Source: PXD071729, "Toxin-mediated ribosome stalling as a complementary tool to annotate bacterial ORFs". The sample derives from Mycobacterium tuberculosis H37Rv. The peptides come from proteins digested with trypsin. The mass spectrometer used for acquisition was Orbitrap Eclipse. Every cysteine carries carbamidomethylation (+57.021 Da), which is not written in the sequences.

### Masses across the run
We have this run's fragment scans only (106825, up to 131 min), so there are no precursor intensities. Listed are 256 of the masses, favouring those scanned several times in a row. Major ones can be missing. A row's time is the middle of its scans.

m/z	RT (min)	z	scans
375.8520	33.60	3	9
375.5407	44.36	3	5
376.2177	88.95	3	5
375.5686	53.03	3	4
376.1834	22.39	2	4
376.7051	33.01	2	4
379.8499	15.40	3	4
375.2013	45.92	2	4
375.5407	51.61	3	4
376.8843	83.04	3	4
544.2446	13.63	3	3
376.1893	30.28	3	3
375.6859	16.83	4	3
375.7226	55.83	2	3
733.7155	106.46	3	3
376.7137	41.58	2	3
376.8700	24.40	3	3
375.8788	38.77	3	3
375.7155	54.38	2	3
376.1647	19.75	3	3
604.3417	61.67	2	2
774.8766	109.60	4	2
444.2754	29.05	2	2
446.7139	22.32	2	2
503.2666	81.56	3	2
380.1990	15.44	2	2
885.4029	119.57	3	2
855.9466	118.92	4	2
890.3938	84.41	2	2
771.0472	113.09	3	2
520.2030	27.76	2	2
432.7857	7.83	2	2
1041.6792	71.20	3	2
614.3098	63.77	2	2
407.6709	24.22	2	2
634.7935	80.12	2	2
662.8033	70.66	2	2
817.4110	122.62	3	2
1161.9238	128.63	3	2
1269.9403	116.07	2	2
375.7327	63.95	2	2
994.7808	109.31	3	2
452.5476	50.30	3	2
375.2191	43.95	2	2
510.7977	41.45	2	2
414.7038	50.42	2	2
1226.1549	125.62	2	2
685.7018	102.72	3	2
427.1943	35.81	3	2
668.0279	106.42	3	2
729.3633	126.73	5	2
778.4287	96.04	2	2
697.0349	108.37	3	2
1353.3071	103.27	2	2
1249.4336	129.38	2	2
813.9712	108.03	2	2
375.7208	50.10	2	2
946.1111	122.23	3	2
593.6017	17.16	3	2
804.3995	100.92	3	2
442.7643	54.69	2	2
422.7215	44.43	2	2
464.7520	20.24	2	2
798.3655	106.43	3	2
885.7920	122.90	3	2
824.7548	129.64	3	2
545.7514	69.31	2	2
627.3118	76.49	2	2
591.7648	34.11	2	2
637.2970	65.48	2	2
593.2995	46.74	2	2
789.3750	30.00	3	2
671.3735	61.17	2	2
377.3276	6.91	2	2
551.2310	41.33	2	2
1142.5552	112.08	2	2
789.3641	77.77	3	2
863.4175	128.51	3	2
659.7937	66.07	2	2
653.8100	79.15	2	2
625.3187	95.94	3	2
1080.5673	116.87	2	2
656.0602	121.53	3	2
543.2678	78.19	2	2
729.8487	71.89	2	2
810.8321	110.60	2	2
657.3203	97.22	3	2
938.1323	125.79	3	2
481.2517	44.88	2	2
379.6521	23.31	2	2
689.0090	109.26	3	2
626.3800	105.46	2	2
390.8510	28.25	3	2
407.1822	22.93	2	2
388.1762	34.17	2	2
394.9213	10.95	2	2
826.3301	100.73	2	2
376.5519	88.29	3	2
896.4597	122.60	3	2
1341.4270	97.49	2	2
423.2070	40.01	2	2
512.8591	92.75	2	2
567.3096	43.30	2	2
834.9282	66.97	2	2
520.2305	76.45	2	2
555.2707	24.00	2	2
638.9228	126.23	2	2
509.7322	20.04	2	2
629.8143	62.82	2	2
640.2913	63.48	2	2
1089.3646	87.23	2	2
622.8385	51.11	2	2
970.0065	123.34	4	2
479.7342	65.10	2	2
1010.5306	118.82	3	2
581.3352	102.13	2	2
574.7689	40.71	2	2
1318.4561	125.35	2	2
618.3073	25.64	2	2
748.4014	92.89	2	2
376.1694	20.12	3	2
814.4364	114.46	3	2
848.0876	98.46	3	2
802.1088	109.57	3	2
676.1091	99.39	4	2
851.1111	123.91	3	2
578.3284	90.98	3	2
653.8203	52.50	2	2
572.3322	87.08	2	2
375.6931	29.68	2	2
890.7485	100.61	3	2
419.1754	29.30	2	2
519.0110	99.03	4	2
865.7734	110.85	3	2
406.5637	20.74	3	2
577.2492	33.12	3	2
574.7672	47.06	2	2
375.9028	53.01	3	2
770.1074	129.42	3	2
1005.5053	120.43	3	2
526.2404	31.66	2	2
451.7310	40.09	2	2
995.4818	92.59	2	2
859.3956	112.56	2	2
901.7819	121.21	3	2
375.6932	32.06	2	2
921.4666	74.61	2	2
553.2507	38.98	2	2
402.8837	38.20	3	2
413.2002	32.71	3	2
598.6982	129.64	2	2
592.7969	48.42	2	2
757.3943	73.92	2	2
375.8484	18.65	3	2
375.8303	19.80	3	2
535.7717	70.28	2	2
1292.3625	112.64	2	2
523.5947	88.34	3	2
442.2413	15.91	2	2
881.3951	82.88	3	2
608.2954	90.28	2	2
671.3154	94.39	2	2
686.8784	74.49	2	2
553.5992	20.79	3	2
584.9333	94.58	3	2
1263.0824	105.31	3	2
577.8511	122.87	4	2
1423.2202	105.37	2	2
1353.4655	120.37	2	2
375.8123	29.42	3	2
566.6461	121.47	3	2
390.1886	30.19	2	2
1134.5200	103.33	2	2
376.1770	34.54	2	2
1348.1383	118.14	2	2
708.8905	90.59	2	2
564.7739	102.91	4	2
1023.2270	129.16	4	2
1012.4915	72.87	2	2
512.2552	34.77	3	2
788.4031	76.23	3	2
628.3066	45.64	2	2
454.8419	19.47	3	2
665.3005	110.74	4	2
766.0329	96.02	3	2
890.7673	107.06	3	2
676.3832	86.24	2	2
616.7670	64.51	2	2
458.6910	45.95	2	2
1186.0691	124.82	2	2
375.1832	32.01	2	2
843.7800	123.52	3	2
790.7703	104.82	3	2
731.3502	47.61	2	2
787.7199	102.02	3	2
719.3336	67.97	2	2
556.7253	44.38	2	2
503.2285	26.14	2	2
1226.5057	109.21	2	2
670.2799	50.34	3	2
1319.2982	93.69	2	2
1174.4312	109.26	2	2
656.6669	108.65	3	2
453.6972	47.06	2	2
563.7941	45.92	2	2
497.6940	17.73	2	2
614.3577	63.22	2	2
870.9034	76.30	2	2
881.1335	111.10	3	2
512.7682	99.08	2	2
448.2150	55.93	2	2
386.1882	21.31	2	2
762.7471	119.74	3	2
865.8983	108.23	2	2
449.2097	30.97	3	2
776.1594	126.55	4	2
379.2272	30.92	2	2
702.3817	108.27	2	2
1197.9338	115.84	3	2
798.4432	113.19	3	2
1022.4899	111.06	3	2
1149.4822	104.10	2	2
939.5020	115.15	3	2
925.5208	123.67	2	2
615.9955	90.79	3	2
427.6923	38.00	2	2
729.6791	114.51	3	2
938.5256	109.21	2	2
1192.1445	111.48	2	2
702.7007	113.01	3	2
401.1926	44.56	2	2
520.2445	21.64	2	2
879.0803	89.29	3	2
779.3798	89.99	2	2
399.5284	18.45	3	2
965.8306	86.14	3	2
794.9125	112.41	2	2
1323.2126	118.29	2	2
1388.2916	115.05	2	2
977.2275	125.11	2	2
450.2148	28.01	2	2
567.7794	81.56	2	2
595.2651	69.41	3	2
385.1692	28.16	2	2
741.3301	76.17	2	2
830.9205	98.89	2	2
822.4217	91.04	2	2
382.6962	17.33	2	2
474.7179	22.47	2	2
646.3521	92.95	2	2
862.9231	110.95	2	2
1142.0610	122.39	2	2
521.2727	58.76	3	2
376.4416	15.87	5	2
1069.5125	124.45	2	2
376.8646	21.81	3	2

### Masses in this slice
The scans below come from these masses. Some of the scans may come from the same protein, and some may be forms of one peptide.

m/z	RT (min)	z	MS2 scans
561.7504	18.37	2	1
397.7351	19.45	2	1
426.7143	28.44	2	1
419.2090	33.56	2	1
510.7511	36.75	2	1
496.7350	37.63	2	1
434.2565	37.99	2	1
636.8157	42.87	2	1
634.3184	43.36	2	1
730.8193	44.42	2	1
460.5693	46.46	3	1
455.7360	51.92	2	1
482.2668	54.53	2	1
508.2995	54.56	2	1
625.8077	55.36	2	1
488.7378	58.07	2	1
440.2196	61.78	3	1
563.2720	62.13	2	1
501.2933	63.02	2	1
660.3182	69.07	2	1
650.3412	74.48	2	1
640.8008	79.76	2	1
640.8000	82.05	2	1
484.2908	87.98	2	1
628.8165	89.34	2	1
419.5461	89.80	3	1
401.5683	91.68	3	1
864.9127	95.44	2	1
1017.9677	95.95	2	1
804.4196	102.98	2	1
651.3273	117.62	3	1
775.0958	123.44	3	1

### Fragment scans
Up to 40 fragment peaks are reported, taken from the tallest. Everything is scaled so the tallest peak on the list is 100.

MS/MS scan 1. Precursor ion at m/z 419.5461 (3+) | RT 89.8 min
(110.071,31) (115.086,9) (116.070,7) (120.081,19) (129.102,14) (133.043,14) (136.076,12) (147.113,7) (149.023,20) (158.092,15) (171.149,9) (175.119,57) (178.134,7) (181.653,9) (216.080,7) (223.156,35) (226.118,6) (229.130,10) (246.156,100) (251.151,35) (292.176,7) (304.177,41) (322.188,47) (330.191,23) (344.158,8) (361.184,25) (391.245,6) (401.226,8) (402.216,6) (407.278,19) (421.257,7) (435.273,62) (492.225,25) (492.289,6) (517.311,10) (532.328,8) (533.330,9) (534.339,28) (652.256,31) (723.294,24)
Matched peaks:
immonium H 110.071
immonium C(cam) 133.043
y1-NH3 158.092
y1 175.119
a2 223.156
y2-NH3 229.130
y2 246.156
b2 251.151
b3-H2O 304.177
b3 322.188
y3-NH3 344.158
y3 361.184
a4 407.278
b4 435.273
y4 492.225
b5 534.339
y5 652.256
y6 723.294
Matches:
#1 HIAIVACMDAR (prob. 99%)

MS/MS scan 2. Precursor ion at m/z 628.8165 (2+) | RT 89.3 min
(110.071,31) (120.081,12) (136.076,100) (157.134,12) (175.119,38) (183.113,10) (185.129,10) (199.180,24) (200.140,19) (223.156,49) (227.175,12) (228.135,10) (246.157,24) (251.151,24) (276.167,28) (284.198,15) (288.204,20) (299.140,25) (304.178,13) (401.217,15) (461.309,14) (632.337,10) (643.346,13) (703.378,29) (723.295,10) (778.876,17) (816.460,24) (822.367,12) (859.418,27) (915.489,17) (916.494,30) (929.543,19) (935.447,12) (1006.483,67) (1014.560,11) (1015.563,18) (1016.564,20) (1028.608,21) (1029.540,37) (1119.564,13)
Same neutral mass as scan 1, at another charge and at about the same time. Recurring here: scan 1's b2, y1, y2 and y6.
Matched peaks:
immonium H 110.071
y1 175.119
a2 223.156
y2 246.157
b2 251.151
b3-H2O 304.178
y6 723.295
y7 822.367
y8 935.447
y9 1006.483
y10 1119.564
Matches:
#1 HIAIVACMDAR (prob. 99%)
Probably mixed in: LLGITDEIPER, charge 2, m/z 628.35; its peaks: b2 227.175, b3 284.198, y3 401.217, y5 643.346, y7 859.418

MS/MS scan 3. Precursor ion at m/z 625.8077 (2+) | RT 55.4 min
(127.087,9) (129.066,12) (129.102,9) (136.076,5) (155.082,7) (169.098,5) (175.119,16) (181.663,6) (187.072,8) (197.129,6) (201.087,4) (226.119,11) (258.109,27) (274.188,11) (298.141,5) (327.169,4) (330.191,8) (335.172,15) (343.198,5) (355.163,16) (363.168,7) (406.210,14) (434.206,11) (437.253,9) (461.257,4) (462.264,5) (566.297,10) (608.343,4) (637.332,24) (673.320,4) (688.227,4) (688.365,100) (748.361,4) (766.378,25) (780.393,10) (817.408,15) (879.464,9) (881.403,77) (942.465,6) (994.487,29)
Matched peaks:
y1 175.119
internal GPA 226.119
internal PAE 298.141
a4 335.172
internal GPAE 355.163
b4 363.168
a5 406.210
b5 434.206
y4 462.264
y6 688.365
y7 817.408
Matches:
#1 (-17.03)-QPGPAEPELSSR (prob. 90%)
Probably mixed in: AGEIDEAEYVR, charge 2, m/z 626.30; its peaks: b2 129.066, b3 258.109, y2 274.188, y3 437.253, y4 566.297, y5 637.332, y6 766.378, y7 881.403, y8 994.487

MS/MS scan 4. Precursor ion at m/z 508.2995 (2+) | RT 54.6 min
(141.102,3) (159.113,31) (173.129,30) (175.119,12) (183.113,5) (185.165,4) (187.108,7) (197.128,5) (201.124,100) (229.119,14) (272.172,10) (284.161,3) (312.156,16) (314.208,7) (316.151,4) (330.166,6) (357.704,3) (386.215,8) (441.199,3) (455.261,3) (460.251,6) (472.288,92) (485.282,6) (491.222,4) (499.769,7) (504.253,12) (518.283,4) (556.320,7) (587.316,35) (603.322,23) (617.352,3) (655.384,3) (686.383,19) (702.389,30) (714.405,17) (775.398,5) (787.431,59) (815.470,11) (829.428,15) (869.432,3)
Matched peaks:
a2 173.129
y1 175.119
b2-H2O 183.113
b2 201.124
b3 314.208
y5 504.253
y6 603.322
y7 702.389
y8 815.470
Matches:
#1 SLIVVNGSAR (prob. 80%)
Probably mixed in: SVDPVELEK, charge 2, m/z 508.27; its peaks: b2 187.108, y4 518.283, y5 617.352, y6 714.405, y7 829.428, b8 869.432

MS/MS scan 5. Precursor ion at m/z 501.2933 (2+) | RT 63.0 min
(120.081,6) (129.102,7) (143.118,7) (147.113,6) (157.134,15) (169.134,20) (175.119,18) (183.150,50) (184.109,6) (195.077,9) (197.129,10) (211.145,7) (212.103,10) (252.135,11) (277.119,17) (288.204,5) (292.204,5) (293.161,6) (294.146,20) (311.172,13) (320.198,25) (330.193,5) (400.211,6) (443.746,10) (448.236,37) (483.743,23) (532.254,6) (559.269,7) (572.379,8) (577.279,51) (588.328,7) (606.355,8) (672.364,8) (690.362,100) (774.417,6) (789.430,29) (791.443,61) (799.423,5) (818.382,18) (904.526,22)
Matched peaks: no ion series assigned
Matches: none found
Some peaks fit a peptide that may have been co-isolated: NPVLECLR, charge 2, m/z 500.77; its peaks: y1 175.119, b2 212.103, y2 288.204, b3 311.172, y3 448.236, y4 577.279, y5 690.362, y6 789.430

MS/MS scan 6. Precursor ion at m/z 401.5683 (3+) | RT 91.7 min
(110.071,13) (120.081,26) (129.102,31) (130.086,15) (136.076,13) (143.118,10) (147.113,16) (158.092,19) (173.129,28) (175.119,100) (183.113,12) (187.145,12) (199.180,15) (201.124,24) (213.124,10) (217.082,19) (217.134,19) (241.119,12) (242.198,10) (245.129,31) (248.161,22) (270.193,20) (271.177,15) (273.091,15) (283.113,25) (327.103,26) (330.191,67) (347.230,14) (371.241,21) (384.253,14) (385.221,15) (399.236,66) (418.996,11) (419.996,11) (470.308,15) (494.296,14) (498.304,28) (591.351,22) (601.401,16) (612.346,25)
Matched peaks:
immonium F 120.081
y1-H2O 129.102
y1-NH3 130.086
y1 147.113
a2 242.198
y2 248.161
b2 270.193
y3 347.230
a3 371.241
b3 399.236
a4 470.308
y4 494.296
b4 498.304
y5 591.351
b5 612.346
Matches:
#1 RIEVNPFVTK (prob. 99%)

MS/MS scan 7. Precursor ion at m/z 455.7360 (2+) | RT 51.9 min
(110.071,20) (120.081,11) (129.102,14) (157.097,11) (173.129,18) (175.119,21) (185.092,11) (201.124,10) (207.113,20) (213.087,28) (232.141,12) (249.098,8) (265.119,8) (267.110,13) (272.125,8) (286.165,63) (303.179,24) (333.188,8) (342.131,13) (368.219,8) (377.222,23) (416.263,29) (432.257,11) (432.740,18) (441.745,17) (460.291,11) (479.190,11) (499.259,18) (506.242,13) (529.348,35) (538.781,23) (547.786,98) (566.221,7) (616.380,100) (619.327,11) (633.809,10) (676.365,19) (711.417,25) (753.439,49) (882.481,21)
Matched peaks:
immonium F 120.081
y1 175.119
a2 207.113
y4 460.291
y6 676.365
Matches:
#1 SFTDITAR (prob. 90%)
Probably mixed in: VGDPDEHSLLAGR, charge 3, m/z 455.90; its peaks: b2 157.097, y2 232.141, b3 272.125, y3 303.179, y4 416.263, y5 529.348, y6 616.380, y7 753.439, y8 882.481

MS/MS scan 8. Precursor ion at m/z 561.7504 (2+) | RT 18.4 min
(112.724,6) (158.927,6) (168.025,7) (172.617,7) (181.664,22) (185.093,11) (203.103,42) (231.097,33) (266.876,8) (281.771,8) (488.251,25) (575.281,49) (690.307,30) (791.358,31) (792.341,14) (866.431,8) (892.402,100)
Matched peaks:
internal SP 185.093
a2 203.103
b2 231.097
y4 488.251
y5 575.281
y6 690.307
y7 791.358
y8 892.402
Matches:
#1 TETTDSPSER (prob. 99%)

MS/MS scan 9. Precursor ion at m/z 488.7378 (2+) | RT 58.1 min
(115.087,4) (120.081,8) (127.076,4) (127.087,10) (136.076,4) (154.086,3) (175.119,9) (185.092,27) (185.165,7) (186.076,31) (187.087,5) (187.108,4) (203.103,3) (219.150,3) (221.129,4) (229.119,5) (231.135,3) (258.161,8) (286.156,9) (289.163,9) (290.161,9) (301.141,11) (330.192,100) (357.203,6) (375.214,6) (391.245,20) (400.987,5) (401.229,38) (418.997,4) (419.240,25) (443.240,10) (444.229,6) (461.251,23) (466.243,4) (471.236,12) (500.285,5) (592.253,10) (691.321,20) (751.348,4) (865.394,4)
Matched peaks:
y1 175.119
a2 258.161
b2 286.156
y2 289.163
y5 592.253
y6 691.321
Matches:
#1 VWVMGDNR (prob. 90%)

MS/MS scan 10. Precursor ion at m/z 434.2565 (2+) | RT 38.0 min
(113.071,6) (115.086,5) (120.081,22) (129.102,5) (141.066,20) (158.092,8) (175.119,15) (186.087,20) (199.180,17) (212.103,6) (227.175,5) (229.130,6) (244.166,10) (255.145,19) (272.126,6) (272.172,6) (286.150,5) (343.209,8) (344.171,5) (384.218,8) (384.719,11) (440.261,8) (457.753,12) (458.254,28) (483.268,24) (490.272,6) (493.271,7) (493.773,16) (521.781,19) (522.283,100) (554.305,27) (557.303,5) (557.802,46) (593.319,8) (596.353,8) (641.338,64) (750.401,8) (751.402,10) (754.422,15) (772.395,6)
Matched peaks:
y1-NH3 158.092
y1 175.119
a2 199.180
b2 227.175
y2-NH3 255.145
y2 272.172
y3 343.209
y4 440.261
y7 641.338
y8 754.422
Matches:
#1 ILGGSPAPR (prob. 99%)

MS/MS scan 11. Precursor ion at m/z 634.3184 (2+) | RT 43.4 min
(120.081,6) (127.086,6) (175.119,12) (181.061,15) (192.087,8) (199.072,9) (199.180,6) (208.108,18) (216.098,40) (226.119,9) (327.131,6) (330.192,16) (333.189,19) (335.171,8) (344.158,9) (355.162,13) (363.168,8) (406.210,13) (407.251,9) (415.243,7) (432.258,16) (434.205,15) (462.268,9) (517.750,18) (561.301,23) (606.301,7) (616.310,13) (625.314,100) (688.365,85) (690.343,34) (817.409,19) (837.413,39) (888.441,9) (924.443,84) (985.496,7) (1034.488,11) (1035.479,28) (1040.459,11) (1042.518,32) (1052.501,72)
Compared with scan 3, the neutral mass is about 17.02 Da heavier. The peaks in common include that scan's y1, y4, y6 and y7.
Matched peaks:
y1 175.119
b2-H2O 208.108
b2 226.119
internal GPAE 355.162
b4-NH3 363.168
b5-NH3 434.205
y4 462.268
precursor-H2O^2+ 625.314
y6 688.365
y7 817.409
y8 888.441
y9 985.496
y10 1042.518
Matches:
#1 QPGPAEPELSSR (prob. 99%)
Probably mixed in: SQQSFEEVSAR, charge 2, m/z 634.30; its peaks: b2 216.098, y3 333.189, b3 344.158, y4 432.258, y5 561.301, y6 690.343, y7 837.413, y8 924.443, y9 1052.501

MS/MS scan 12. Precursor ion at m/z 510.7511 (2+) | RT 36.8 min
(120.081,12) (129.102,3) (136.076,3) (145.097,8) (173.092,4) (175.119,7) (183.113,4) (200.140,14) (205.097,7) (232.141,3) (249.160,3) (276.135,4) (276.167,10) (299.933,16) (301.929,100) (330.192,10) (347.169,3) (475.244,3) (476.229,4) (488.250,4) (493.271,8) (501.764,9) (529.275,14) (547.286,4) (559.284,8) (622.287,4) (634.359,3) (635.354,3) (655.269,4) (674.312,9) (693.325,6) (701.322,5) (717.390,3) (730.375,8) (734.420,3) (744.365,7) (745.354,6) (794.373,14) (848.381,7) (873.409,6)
Matched peaks:
y1 175.119
y2 232.141
y3 347.169
y5-H2O 529.275
y5 547.286
y7 717.390
Matches:
#1 SDTGLTVN(+0.98)GR (prob. 75%)

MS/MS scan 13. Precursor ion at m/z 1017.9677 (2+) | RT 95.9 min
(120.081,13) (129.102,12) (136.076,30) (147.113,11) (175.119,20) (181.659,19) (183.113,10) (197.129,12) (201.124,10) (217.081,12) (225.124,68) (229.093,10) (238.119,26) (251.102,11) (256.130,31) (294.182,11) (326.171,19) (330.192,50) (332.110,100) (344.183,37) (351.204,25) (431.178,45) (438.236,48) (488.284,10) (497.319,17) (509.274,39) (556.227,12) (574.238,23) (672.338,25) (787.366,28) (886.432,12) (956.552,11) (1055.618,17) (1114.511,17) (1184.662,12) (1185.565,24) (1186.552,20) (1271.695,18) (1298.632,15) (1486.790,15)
Matched peaks:
immonium F 120.081
y1-H2O 129.102
immonium Y 136.076
y1 147.113
internal VT-H2O 183.113
internal VT 201.124
internal TD 217.081
b2-H2O 225.124
internal NN 229.093
y2 294.182
b3-H2O 326.171
internal TDD 332.110
b3 344.183
y3 351.204
internal VTDD 431.178
y4 438.236
y5 509.274
b5-H2O 556.227
b5 574.238
y6 672.338
y7 787.366
y8 886.432
y10 1114.511
y11 1185.565
y12 1298.632
Matches:
#1 (+42.01)-TVTDDYLANNVDYASGFK (prob. 99%)

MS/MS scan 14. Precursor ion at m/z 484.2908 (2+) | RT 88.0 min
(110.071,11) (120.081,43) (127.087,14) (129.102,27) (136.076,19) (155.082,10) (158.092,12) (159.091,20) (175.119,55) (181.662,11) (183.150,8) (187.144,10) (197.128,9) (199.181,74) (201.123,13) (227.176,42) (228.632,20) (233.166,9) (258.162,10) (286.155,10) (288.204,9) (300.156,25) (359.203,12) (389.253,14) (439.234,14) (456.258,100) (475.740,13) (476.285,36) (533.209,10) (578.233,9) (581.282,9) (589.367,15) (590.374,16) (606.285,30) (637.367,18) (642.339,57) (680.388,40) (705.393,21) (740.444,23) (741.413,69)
Matched peaks:
y1-NH3 158.092
immonium W 159.091
y1 175.119
a2 199.181
b2 227.176
y4^2+ 228.632
internal VW-CO 258.162
internal VW 286.155
y3 359.203
y4-NH3 439.234
y4 456.258
y5 642.339
y6 741.413
Matches:
#1 LIVWPPSR (prob. 99%)

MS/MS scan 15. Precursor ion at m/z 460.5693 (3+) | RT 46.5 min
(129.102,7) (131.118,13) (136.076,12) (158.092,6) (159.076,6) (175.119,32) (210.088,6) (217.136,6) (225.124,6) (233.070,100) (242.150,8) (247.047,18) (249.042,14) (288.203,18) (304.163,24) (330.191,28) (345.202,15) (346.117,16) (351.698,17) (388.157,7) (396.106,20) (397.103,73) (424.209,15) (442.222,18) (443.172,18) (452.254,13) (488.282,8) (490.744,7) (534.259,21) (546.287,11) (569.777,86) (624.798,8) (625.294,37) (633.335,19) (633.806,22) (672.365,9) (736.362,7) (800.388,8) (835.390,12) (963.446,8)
Matched peaks:
immonium Y 136.076
y1-NH3 158.092
internal AS 159.076
y1 175.119
b2-NH3 225.124
b2 242.150
y2 304.163
y5^2+ 351.698
y7^2+ 490.744
y8^2+ 534.259
y4 546.287
y9^2+ 569.777
y10-H2O^2+ 624.798
y10-NH3^2+ 625.294
y10^2+ 633.806
y6-NH3 800.388
y7-NH3 963.446
Matches:
#1 LQASYDRLEER (prob. 99%)

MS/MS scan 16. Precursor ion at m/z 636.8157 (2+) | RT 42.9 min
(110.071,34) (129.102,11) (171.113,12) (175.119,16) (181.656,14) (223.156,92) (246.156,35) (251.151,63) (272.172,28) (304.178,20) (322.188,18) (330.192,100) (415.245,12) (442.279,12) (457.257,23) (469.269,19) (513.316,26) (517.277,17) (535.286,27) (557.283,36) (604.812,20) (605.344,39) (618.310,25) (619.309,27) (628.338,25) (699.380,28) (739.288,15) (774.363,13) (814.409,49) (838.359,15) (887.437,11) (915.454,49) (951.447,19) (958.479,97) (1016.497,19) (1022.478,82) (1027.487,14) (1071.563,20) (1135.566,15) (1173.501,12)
Compared with scan 2, this peptide measures about 16.00 Da heavier. Shared peaks include that scan's b2, y1 and y2. Moved by the same mass: scan 2's y6 to 739.288, y7 to 838.359, y8 to 951.447, y9 to 1022.478, y10 to 1135.566.
Matched peaks:
immonium H 110.071
y1 175.119
a2 223.156
y2 246.156
b2 251.151
b3-H2O 304.178
b3 322.188
precursor-CH4SO^2+ 604.812
y6 739.288
y7-CH4SO 774.363
y7 838.359
y8-CH4SO 887.437
y8 951.447
y9-CH4SO 958.479
y9 1022.478
y10-CH4SO 1071.563
y10 1135.566
Matches:
#1 HIAIVACM(+15.99)DAR (prob. 99%)
Probably mixed in: TGPTTDADAAVPR, charge 2, m/z 636.32; its peaks: y2 272.172, y4 442.279, y5 513.316, y7 699.380, y8 814.409, y9 915.454, y10 1016.497

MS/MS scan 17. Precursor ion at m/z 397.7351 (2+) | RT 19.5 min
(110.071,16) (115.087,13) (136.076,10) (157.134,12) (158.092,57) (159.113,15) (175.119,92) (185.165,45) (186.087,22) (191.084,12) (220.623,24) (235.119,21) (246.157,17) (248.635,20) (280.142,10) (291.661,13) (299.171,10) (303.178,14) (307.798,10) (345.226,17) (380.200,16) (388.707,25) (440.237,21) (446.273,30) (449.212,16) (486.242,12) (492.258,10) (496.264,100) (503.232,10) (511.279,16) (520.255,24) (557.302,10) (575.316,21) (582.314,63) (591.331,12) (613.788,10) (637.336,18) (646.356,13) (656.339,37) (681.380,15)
Matched peaks:
immonium H 110.071
y1-NH3 158.092
y1 175.119
a2 185.165
y4^2+ 220.623
internal AAH 280.142
y6^2+ 291.661
y3 303.178
y4 440.237
y5 511.279
y6 582.314
y7 681.380
Matches:
#1 LVAAHAGR (prob. 99%)
Probably mixed in: M(+15.99)AETVAR, charge 2, m/z 397.20; its peaks: y2 246.157, y3 345.226, y4 446.273, y5 575.316, y6 646.356

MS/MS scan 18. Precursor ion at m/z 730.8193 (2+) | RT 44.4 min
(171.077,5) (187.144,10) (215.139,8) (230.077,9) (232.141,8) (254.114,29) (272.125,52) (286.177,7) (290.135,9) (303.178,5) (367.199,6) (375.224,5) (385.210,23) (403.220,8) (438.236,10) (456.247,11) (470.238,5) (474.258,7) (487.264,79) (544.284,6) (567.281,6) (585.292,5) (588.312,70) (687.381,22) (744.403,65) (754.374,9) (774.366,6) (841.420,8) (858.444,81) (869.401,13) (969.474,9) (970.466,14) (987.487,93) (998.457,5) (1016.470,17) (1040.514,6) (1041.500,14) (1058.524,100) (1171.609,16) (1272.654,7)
Matched peaks:
b2 230.077
y8 754.374
y9 869.401
y10-H2O 998.457
y10 1016.470
Matches:
#1 NDSQFDGYTSGAAK (prob. 90%)
Probably mixed in: STTLAENGVTPSAGR, charge 2, m/z 730.87; its peaks: y2 232.141, b3 290.135, y3 303.178, b4 403.220, b5 474.258, y5 487.264, y6 588.312, y7 687.381, y8 744.403, b8 774.366, y9 858.444, y10 987.487, y11 1058.524, y12 1171.609, y13 1272.654

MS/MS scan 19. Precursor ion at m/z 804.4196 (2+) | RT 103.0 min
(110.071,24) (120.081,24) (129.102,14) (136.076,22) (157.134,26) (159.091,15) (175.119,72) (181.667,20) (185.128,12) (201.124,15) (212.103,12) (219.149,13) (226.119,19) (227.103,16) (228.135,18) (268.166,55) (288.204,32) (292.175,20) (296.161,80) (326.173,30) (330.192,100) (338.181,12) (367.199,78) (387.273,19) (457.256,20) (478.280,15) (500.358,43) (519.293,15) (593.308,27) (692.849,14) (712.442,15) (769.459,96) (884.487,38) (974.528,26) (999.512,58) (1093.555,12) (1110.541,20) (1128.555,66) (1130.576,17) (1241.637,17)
Matched peaks:
internal AI-CO 157.134
y1 175.119
internal AI 185.128
a3 268.166
y2 288.204
b3 296.161
internal PDL 326.173
b4 367.199
y3 387.273
y4 500.358
y6 712.442
y7 769.459
y8 884.487
y9 999.512
y10-H2O 1110.541
y10 1128.555
y11 1241.637
Matches:
#1 (-17.03)-QAIALEDDGPDLVLR (prob. 99%)

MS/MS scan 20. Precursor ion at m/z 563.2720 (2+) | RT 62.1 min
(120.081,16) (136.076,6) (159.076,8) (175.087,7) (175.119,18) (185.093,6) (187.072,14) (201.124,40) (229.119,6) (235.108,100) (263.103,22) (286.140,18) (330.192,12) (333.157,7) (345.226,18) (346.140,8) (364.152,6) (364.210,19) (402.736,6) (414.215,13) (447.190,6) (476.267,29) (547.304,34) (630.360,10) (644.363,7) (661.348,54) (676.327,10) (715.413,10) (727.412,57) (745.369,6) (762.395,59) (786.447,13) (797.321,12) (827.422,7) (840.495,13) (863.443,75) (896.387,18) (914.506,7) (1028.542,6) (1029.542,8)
Matched peaks:
immonium F 120.081
y1 175.119
a2 235.108
b2 263.103
y3 345.226
b3-H2O 346.140
b3 364.152
b4-H2O 447.190
y4 476.267
y5 547.304
y6 661.348
y7-NH3 745.369
y7 762.395
y8 863.443
Matches:
#1 DFTTNAMAVR (prob. 99%)

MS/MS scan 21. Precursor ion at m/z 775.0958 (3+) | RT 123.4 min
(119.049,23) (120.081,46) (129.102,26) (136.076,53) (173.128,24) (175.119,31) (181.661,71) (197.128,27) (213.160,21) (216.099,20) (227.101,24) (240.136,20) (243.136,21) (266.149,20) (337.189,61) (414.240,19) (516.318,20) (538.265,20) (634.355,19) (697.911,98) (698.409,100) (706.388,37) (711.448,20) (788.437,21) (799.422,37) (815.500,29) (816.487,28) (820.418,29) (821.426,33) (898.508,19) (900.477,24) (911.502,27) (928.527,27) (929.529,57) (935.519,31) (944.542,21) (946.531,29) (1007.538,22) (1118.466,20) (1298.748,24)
Matched peaks: no ion series assigned
Matches: unknown

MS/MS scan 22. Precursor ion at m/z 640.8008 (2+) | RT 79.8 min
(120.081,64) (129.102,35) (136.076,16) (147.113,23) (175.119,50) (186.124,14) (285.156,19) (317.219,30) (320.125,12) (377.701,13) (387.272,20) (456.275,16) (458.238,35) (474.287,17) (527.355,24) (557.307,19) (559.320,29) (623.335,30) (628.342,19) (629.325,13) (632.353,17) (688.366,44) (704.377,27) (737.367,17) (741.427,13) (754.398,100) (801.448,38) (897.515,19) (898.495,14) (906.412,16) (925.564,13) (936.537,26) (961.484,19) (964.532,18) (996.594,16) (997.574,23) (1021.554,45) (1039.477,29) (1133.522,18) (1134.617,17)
Matched peaks:
immonium F 120.081
y1 175.119
b3 320.125
y3 387.272
y5 559.320
y6 688.366
y7 801.448
y8 961.484
y10 1133.522
Matches:
#1 FGDCLEGDLVR (prob. 99%)

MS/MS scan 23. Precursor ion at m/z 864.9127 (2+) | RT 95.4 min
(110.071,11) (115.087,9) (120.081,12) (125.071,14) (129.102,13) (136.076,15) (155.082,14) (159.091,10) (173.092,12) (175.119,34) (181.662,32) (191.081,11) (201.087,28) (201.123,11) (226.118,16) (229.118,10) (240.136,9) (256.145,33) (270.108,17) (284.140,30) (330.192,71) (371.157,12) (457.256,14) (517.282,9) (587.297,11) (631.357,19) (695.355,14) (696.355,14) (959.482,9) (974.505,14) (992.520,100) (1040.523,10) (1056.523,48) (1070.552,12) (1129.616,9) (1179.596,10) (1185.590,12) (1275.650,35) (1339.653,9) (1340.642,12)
Matched peaks: no ion series assigned
Matches: unassigned

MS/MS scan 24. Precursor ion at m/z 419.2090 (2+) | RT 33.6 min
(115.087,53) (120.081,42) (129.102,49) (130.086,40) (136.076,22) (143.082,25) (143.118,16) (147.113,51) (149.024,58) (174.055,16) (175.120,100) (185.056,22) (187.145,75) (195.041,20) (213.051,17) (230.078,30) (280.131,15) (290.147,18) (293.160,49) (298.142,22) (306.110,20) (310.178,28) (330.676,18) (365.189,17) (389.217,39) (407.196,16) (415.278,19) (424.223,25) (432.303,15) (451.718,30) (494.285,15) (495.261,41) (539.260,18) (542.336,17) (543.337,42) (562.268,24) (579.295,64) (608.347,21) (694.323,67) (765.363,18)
Matched peaks:
y1-H2O 129.102
y1-NH3 130.086
immonium Y 136.076
y1 147.113
b2-NH3 213.051
b2 230.078
y2 310.178
y3-NH3 407.196
y3 424.223
y4 495.261
y5 608.347
Matches:
#1 DNLANYK (prob. 99%)

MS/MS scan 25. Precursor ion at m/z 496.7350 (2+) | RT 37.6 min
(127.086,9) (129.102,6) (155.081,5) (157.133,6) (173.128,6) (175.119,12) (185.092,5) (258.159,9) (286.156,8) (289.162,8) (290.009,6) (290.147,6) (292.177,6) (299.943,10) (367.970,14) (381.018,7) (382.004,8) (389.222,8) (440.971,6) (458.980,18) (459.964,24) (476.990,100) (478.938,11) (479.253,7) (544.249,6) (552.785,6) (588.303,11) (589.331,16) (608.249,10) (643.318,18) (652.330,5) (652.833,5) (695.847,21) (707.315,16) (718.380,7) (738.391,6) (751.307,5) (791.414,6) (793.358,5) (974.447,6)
Against scan 9, the neutral mass is about 15.99 Da heavier. Recurring here: scan 9's b2, y1 and y2. Shifted by that mass: that scan's y5 to 608.249, y6 to 707.315.
Matched peaks:
y1 175.119
a2 258.159
b2 286.156
y2 289.162
y5-CH4SO 544.249
y5 608.249
y6-CH4SO 643.318
y6 707.315
Matches:
#1 VWVM(+15.99)GDNR (prob. 90%)

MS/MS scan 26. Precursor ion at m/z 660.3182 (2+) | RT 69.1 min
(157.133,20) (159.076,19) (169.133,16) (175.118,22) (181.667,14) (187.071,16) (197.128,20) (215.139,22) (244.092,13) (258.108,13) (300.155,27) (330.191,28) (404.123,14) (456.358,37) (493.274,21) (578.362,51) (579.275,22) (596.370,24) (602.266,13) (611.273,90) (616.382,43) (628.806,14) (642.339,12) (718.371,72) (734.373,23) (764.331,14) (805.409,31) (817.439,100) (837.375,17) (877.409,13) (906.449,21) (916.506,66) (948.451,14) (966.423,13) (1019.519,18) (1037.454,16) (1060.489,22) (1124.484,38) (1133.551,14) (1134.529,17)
Matched peaks:
a2 159.076
y1 175.118
b2 187.071
b3 244.092
b4 404.123
b6 602.266
y6 718.371
y7 817.439
y8 916.506
y10 1133.551
Matches:
#1 N(+0.98)AGCVVTDDVIR (prob. 98%)

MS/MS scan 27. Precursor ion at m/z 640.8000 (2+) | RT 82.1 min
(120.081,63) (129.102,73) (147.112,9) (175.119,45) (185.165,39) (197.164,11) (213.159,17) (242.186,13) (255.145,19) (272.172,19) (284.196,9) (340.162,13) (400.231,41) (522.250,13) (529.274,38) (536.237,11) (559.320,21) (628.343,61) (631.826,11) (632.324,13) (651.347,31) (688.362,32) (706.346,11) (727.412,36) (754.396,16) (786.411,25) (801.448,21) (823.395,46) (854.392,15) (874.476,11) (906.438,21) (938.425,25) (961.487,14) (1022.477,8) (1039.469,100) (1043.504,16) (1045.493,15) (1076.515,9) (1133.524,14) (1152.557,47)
Same precursor as scan 22, but 2 min later. The peaks in common include that scan's y1, y5, y6, y7 and y10.
Matched peaks:
immonium F 120.081
y1 175.119
y5 559.320
y6 688.362
y7 801.448
y10 1133.524
Matches:
#1 FGDCLEGDLVR (prob. 99%)
Probably mixed in: KLTDGDFTLDR, charge 2, m/z 640.83; its peaks: b2 242.186, y5 651.347, y7 823.395, y8 938.425, y9 1039.469, y10 1152.557

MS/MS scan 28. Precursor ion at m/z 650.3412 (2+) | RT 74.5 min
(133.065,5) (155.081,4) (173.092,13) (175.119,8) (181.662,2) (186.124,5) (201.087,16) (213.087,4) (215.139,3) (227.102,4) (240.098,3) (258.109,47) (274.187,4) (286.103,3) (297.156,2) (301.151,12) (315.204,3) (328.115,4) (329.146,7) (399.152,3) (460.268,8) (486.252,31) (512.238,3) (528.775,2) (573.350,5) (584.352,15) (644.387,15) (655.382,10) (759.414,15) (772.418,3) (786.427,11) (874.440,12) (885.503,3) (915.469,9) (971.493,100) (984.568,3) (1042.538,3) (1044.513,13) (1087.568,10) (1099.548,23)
Matched peaks:
y1 175.119
y5 584.352
y6 655.382
y7 786.427
y8 915.469
y9 1044.513
Matches:
#1 AAIEEMAPQLAR (prob. 90%)
Probably mixed in: AEGAPDDALWVR, charge 2, m/z 650.32; its peaks: b2 201.087, b3 258.109, y2 274.187, b4 329.146, y3 460.268, y4 573.350, y5 644.387, y6 759.414, y7 874.440, y8 971.493, y10 1099.548

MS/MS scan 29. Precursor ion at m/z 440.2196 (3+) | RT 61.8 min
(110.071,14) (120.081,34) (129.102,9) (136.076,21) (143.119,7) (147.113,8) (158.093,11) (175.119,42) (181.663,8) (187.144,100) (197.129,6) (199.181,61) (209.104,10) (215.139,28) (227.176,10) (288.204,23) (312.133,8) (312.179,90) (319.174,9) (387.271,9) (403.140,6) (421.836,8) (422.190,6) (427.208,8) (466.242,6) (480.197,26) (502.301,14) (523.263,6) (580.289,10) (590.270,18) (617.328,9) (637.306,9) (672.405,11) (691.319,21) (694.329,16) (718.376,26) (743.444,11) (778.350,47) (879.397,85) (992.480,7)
Compared with scan 26, this peptide measures about 0.98 Da lighter. Recurring here: that scan's y1 and y6. Shifted by that mass: scan 26's b4 to 403.140.
Matched peaks:
a2 158.093
y1 175.119
y2 288.204
y3 387.271
b4 403.140
y4 502.301
y5 617.328
y6 718.376
Matches:
#1 NAGCVVTDDVIR (prob. 99%)
Probably mixed in: LITLTSTYDHR, charge 3, m/z 440.57; its peaks: b2 227.176, y2 312.179, y3 427.208, y4 590.270, y5 691.319, y6 778.350, y7 879.397, y8 992.480

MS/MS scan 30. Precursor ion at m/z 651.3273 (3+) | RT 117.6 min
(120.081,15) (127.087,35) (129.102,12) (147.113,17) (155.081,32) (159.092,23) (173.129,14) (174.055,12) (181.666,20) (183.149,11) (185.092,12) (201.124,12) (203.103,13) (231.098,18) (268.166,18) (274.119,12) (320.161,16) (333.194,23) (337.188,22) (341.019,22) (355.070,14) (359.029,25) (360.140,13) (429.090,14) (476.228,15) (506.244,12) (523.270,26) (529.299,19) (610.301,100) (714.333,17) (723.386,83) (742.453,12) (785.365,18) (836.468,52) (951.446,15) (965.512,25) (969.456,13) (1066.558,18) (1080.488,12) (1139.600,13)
Matched peaks:
a2 127.087
y1-H2O 129.102
y1 147.113
b2 155.081
immonium W 159.092
internal LS-CO 173.129
internal TT-H2O 185.092
internal LS 201.124
internal TT 203.103
internal TE 231.098
b3 268.166
internal SW 274.119
y2-NH3 320.161
y2 337.188
internal TEE 360.140
y3-NH3 506.244
y3 523.270
y4 610.301
b7 714.333
y5 723.386
b8 785.365
y6 836.468
y7 965.512
b10-H2O 969.456
y8 1066.558
Matches:
#1 GPLSTEEATTELLSWW(+3.99)K (prob. 45%)
#2 GPLSTEEATTELLSW(+3.99)WK (prob. 45%)
Localization is not certain.

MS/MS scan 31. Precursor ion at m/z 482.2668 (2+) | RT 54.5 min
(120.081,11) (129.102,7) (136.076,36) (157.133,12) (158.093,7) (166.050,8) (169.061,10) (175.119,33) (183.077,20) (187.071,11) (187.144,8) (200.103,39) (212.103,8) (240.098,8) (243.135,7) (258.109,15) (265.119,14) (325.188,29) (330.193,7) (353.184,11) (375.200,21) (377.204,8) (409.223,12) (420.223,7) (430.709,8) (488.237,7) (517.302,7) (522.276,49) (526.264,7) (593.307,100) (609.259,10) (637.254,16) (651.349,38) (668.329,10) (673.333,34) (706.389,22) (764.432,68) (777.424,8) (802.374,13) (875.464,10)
Matched peaks:
immonium Y 136.076
y1-NH3 158.093
y1 175.119
b2-NH3 183.077
b2 200.103
y3 409.223
y5 651.349
y6 764.432
y7-NH3 875.464
Matches:
#1 AQIEIYAR (prob. 99%)
Probably mixed in: EGAIAFAER, charge 2, m/z 482.25; its peaks: b2 187.071, b3 258.109, y3 375.200, y5 593.307, y6 706.389, y7 777.424

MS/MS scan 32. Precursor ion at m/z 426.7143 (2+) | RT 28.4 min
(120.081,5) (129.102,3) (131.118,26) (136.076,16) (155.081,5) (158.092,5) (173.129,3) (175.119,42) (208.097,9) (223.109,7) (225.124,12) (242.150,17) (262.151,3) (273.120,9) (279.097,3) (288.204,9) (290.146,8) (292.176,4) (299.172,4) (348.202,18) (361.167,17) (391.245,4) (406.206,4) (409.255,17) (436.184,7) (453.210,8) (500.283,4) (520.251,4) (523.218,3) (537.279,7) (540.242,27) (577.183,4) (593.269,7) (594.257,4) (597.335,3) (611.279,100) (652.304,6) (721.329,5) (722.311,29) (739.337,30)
Matched peaks:
immonium Y 136.076
y1-NH3 158.092
y1 175.119
b2-NH3 225.124
b2 242.150
y2-NH3 273.120
internal YD 279.097
y2 290.146
y6-H2O^2+ 361.167
y3-NH3 436.184
y3 453.210
y4-NH3 523.218
y4 540.242
y5-H2O 593.269
y5-NH3 594.257
y5 611.279
y6-H2O 721.329
y6-NH3 722.311
y6 739.337
Matches:
#1 LQASYDR (prob. 99%)

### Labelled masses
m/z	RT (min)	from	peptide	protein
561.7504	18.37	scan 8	TETTDSPSER	lepB
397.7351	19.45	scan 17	LVAAHAGR	fadD12
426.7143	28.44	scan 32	LQASYDR	pcnA
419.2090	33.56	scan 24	DNLANYK	fadD12
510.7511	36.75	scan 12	SDTGLTVN(+0.98)GR (uncertain)	lepB, if the peptide is right
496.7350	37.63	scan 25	VWVM(+15.99)GDNR	lepB
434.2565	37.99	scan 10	ILGGSPAPR	Possible oxidoreductase (O69692)
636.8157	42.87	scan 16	HIAIVACM(+15.99)DAR	mtcA1
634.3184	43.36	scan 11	QPGPAEPELSSR	lepB
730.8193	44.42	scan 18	NDSQFDGYTSGAAK	fadD12
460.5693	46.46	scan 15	LQASYDRLEER	pcnA
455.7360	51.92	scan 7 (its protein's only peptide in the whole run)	SFTDITAR	Conserved protein (P96217) (rests on one peptide)
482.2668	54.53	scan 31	AQIEIYAR	Possible oxidoreductase (O69692)
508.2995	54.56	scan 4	SLIVVNGSAR (uncertain)	-
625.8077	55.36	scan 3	(-17.03)-QPGPAEPELSSR	lepB
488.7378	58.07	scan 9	VWVMGDNR	lepB
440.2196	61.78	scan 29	NAGCVVTDDVIR	mtcA1
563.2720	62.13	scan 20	DFTTNAMAVR	pcnA
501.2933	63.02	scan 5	unlabelled	-
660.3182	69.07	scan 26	N(+0.98)AGCVVTDDVIR	mtcA1
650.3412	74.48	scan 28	AAIEEMAPQLAR	pcnA
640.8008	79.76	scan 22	FGDCLEGDLVR	pcnA
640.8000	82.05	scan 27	FGDCLEGDLVR	pcnA
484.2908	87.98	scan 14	LIVWPPSR	lepB
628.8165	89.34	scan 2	HIAIVACMDAR	mtcA1
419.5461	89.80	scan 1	HIAIVACMDAR	mtcA1
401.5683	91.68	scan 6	RIEVNPFVTK	mtcA1
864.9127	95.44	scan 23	unlabelled	-
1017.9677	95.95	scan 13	(+42.01)-TVTDDYLANNVDYASGFK	mtcA1
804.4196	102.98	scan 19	(-17.03)-QAIALEDDGPDLVLR	pcnA
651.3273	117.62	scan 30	GPLSTEEATTELLSWW(+3.99)K (site uncertain)	pcnA
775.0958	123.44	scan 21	unlabelled	-

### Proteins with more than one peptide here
- Scans 1, 2, 6, 13, 16, 26 and 29: 4 peptides of Beta-carbonic anhydrase 1 (mtcA1, P9WPJ7). These scans cover residues 2-19, 29-39, 58-69 and 133-142 of its 163 residues.
- Scans 3, 8, 9, 11, 14 and 25: 4 peptides of Signal peptidase I (lepB, P9WKA1). These scans cover residues 2-23, 233-240 and 274-281 of its 294 residues. Scan 12 may belong here too.
- Scans 10 and 31: 2 peptides of Possible oxidoreductase (Rv3725, O69692). These scans cover residues 152-159 and 248-256 of its 309 residues.
- Scans 15, 19, 20, 22, 27, 28, 30 and 32: 7 peptides of Probable poly(A) polymerase PcnA (Polynucleotide adenylyltransferase) (NTP polymerase) (RNA adenylating enzyme) (Poly(A) polymerase) (pcnA, L7N672). These scans cover residues 120-130, 132-141, 202-213, 278-292, 400-410 and 459-475 of its 480 residues.
- Scans 17, 18 and 24: 3 peptides of Long-chain-fatty-acid--CoA ligase FadD13 (fadD12, O06831). These scans cover residues 178-185, 393-406 and 499-505 of its 535 residues.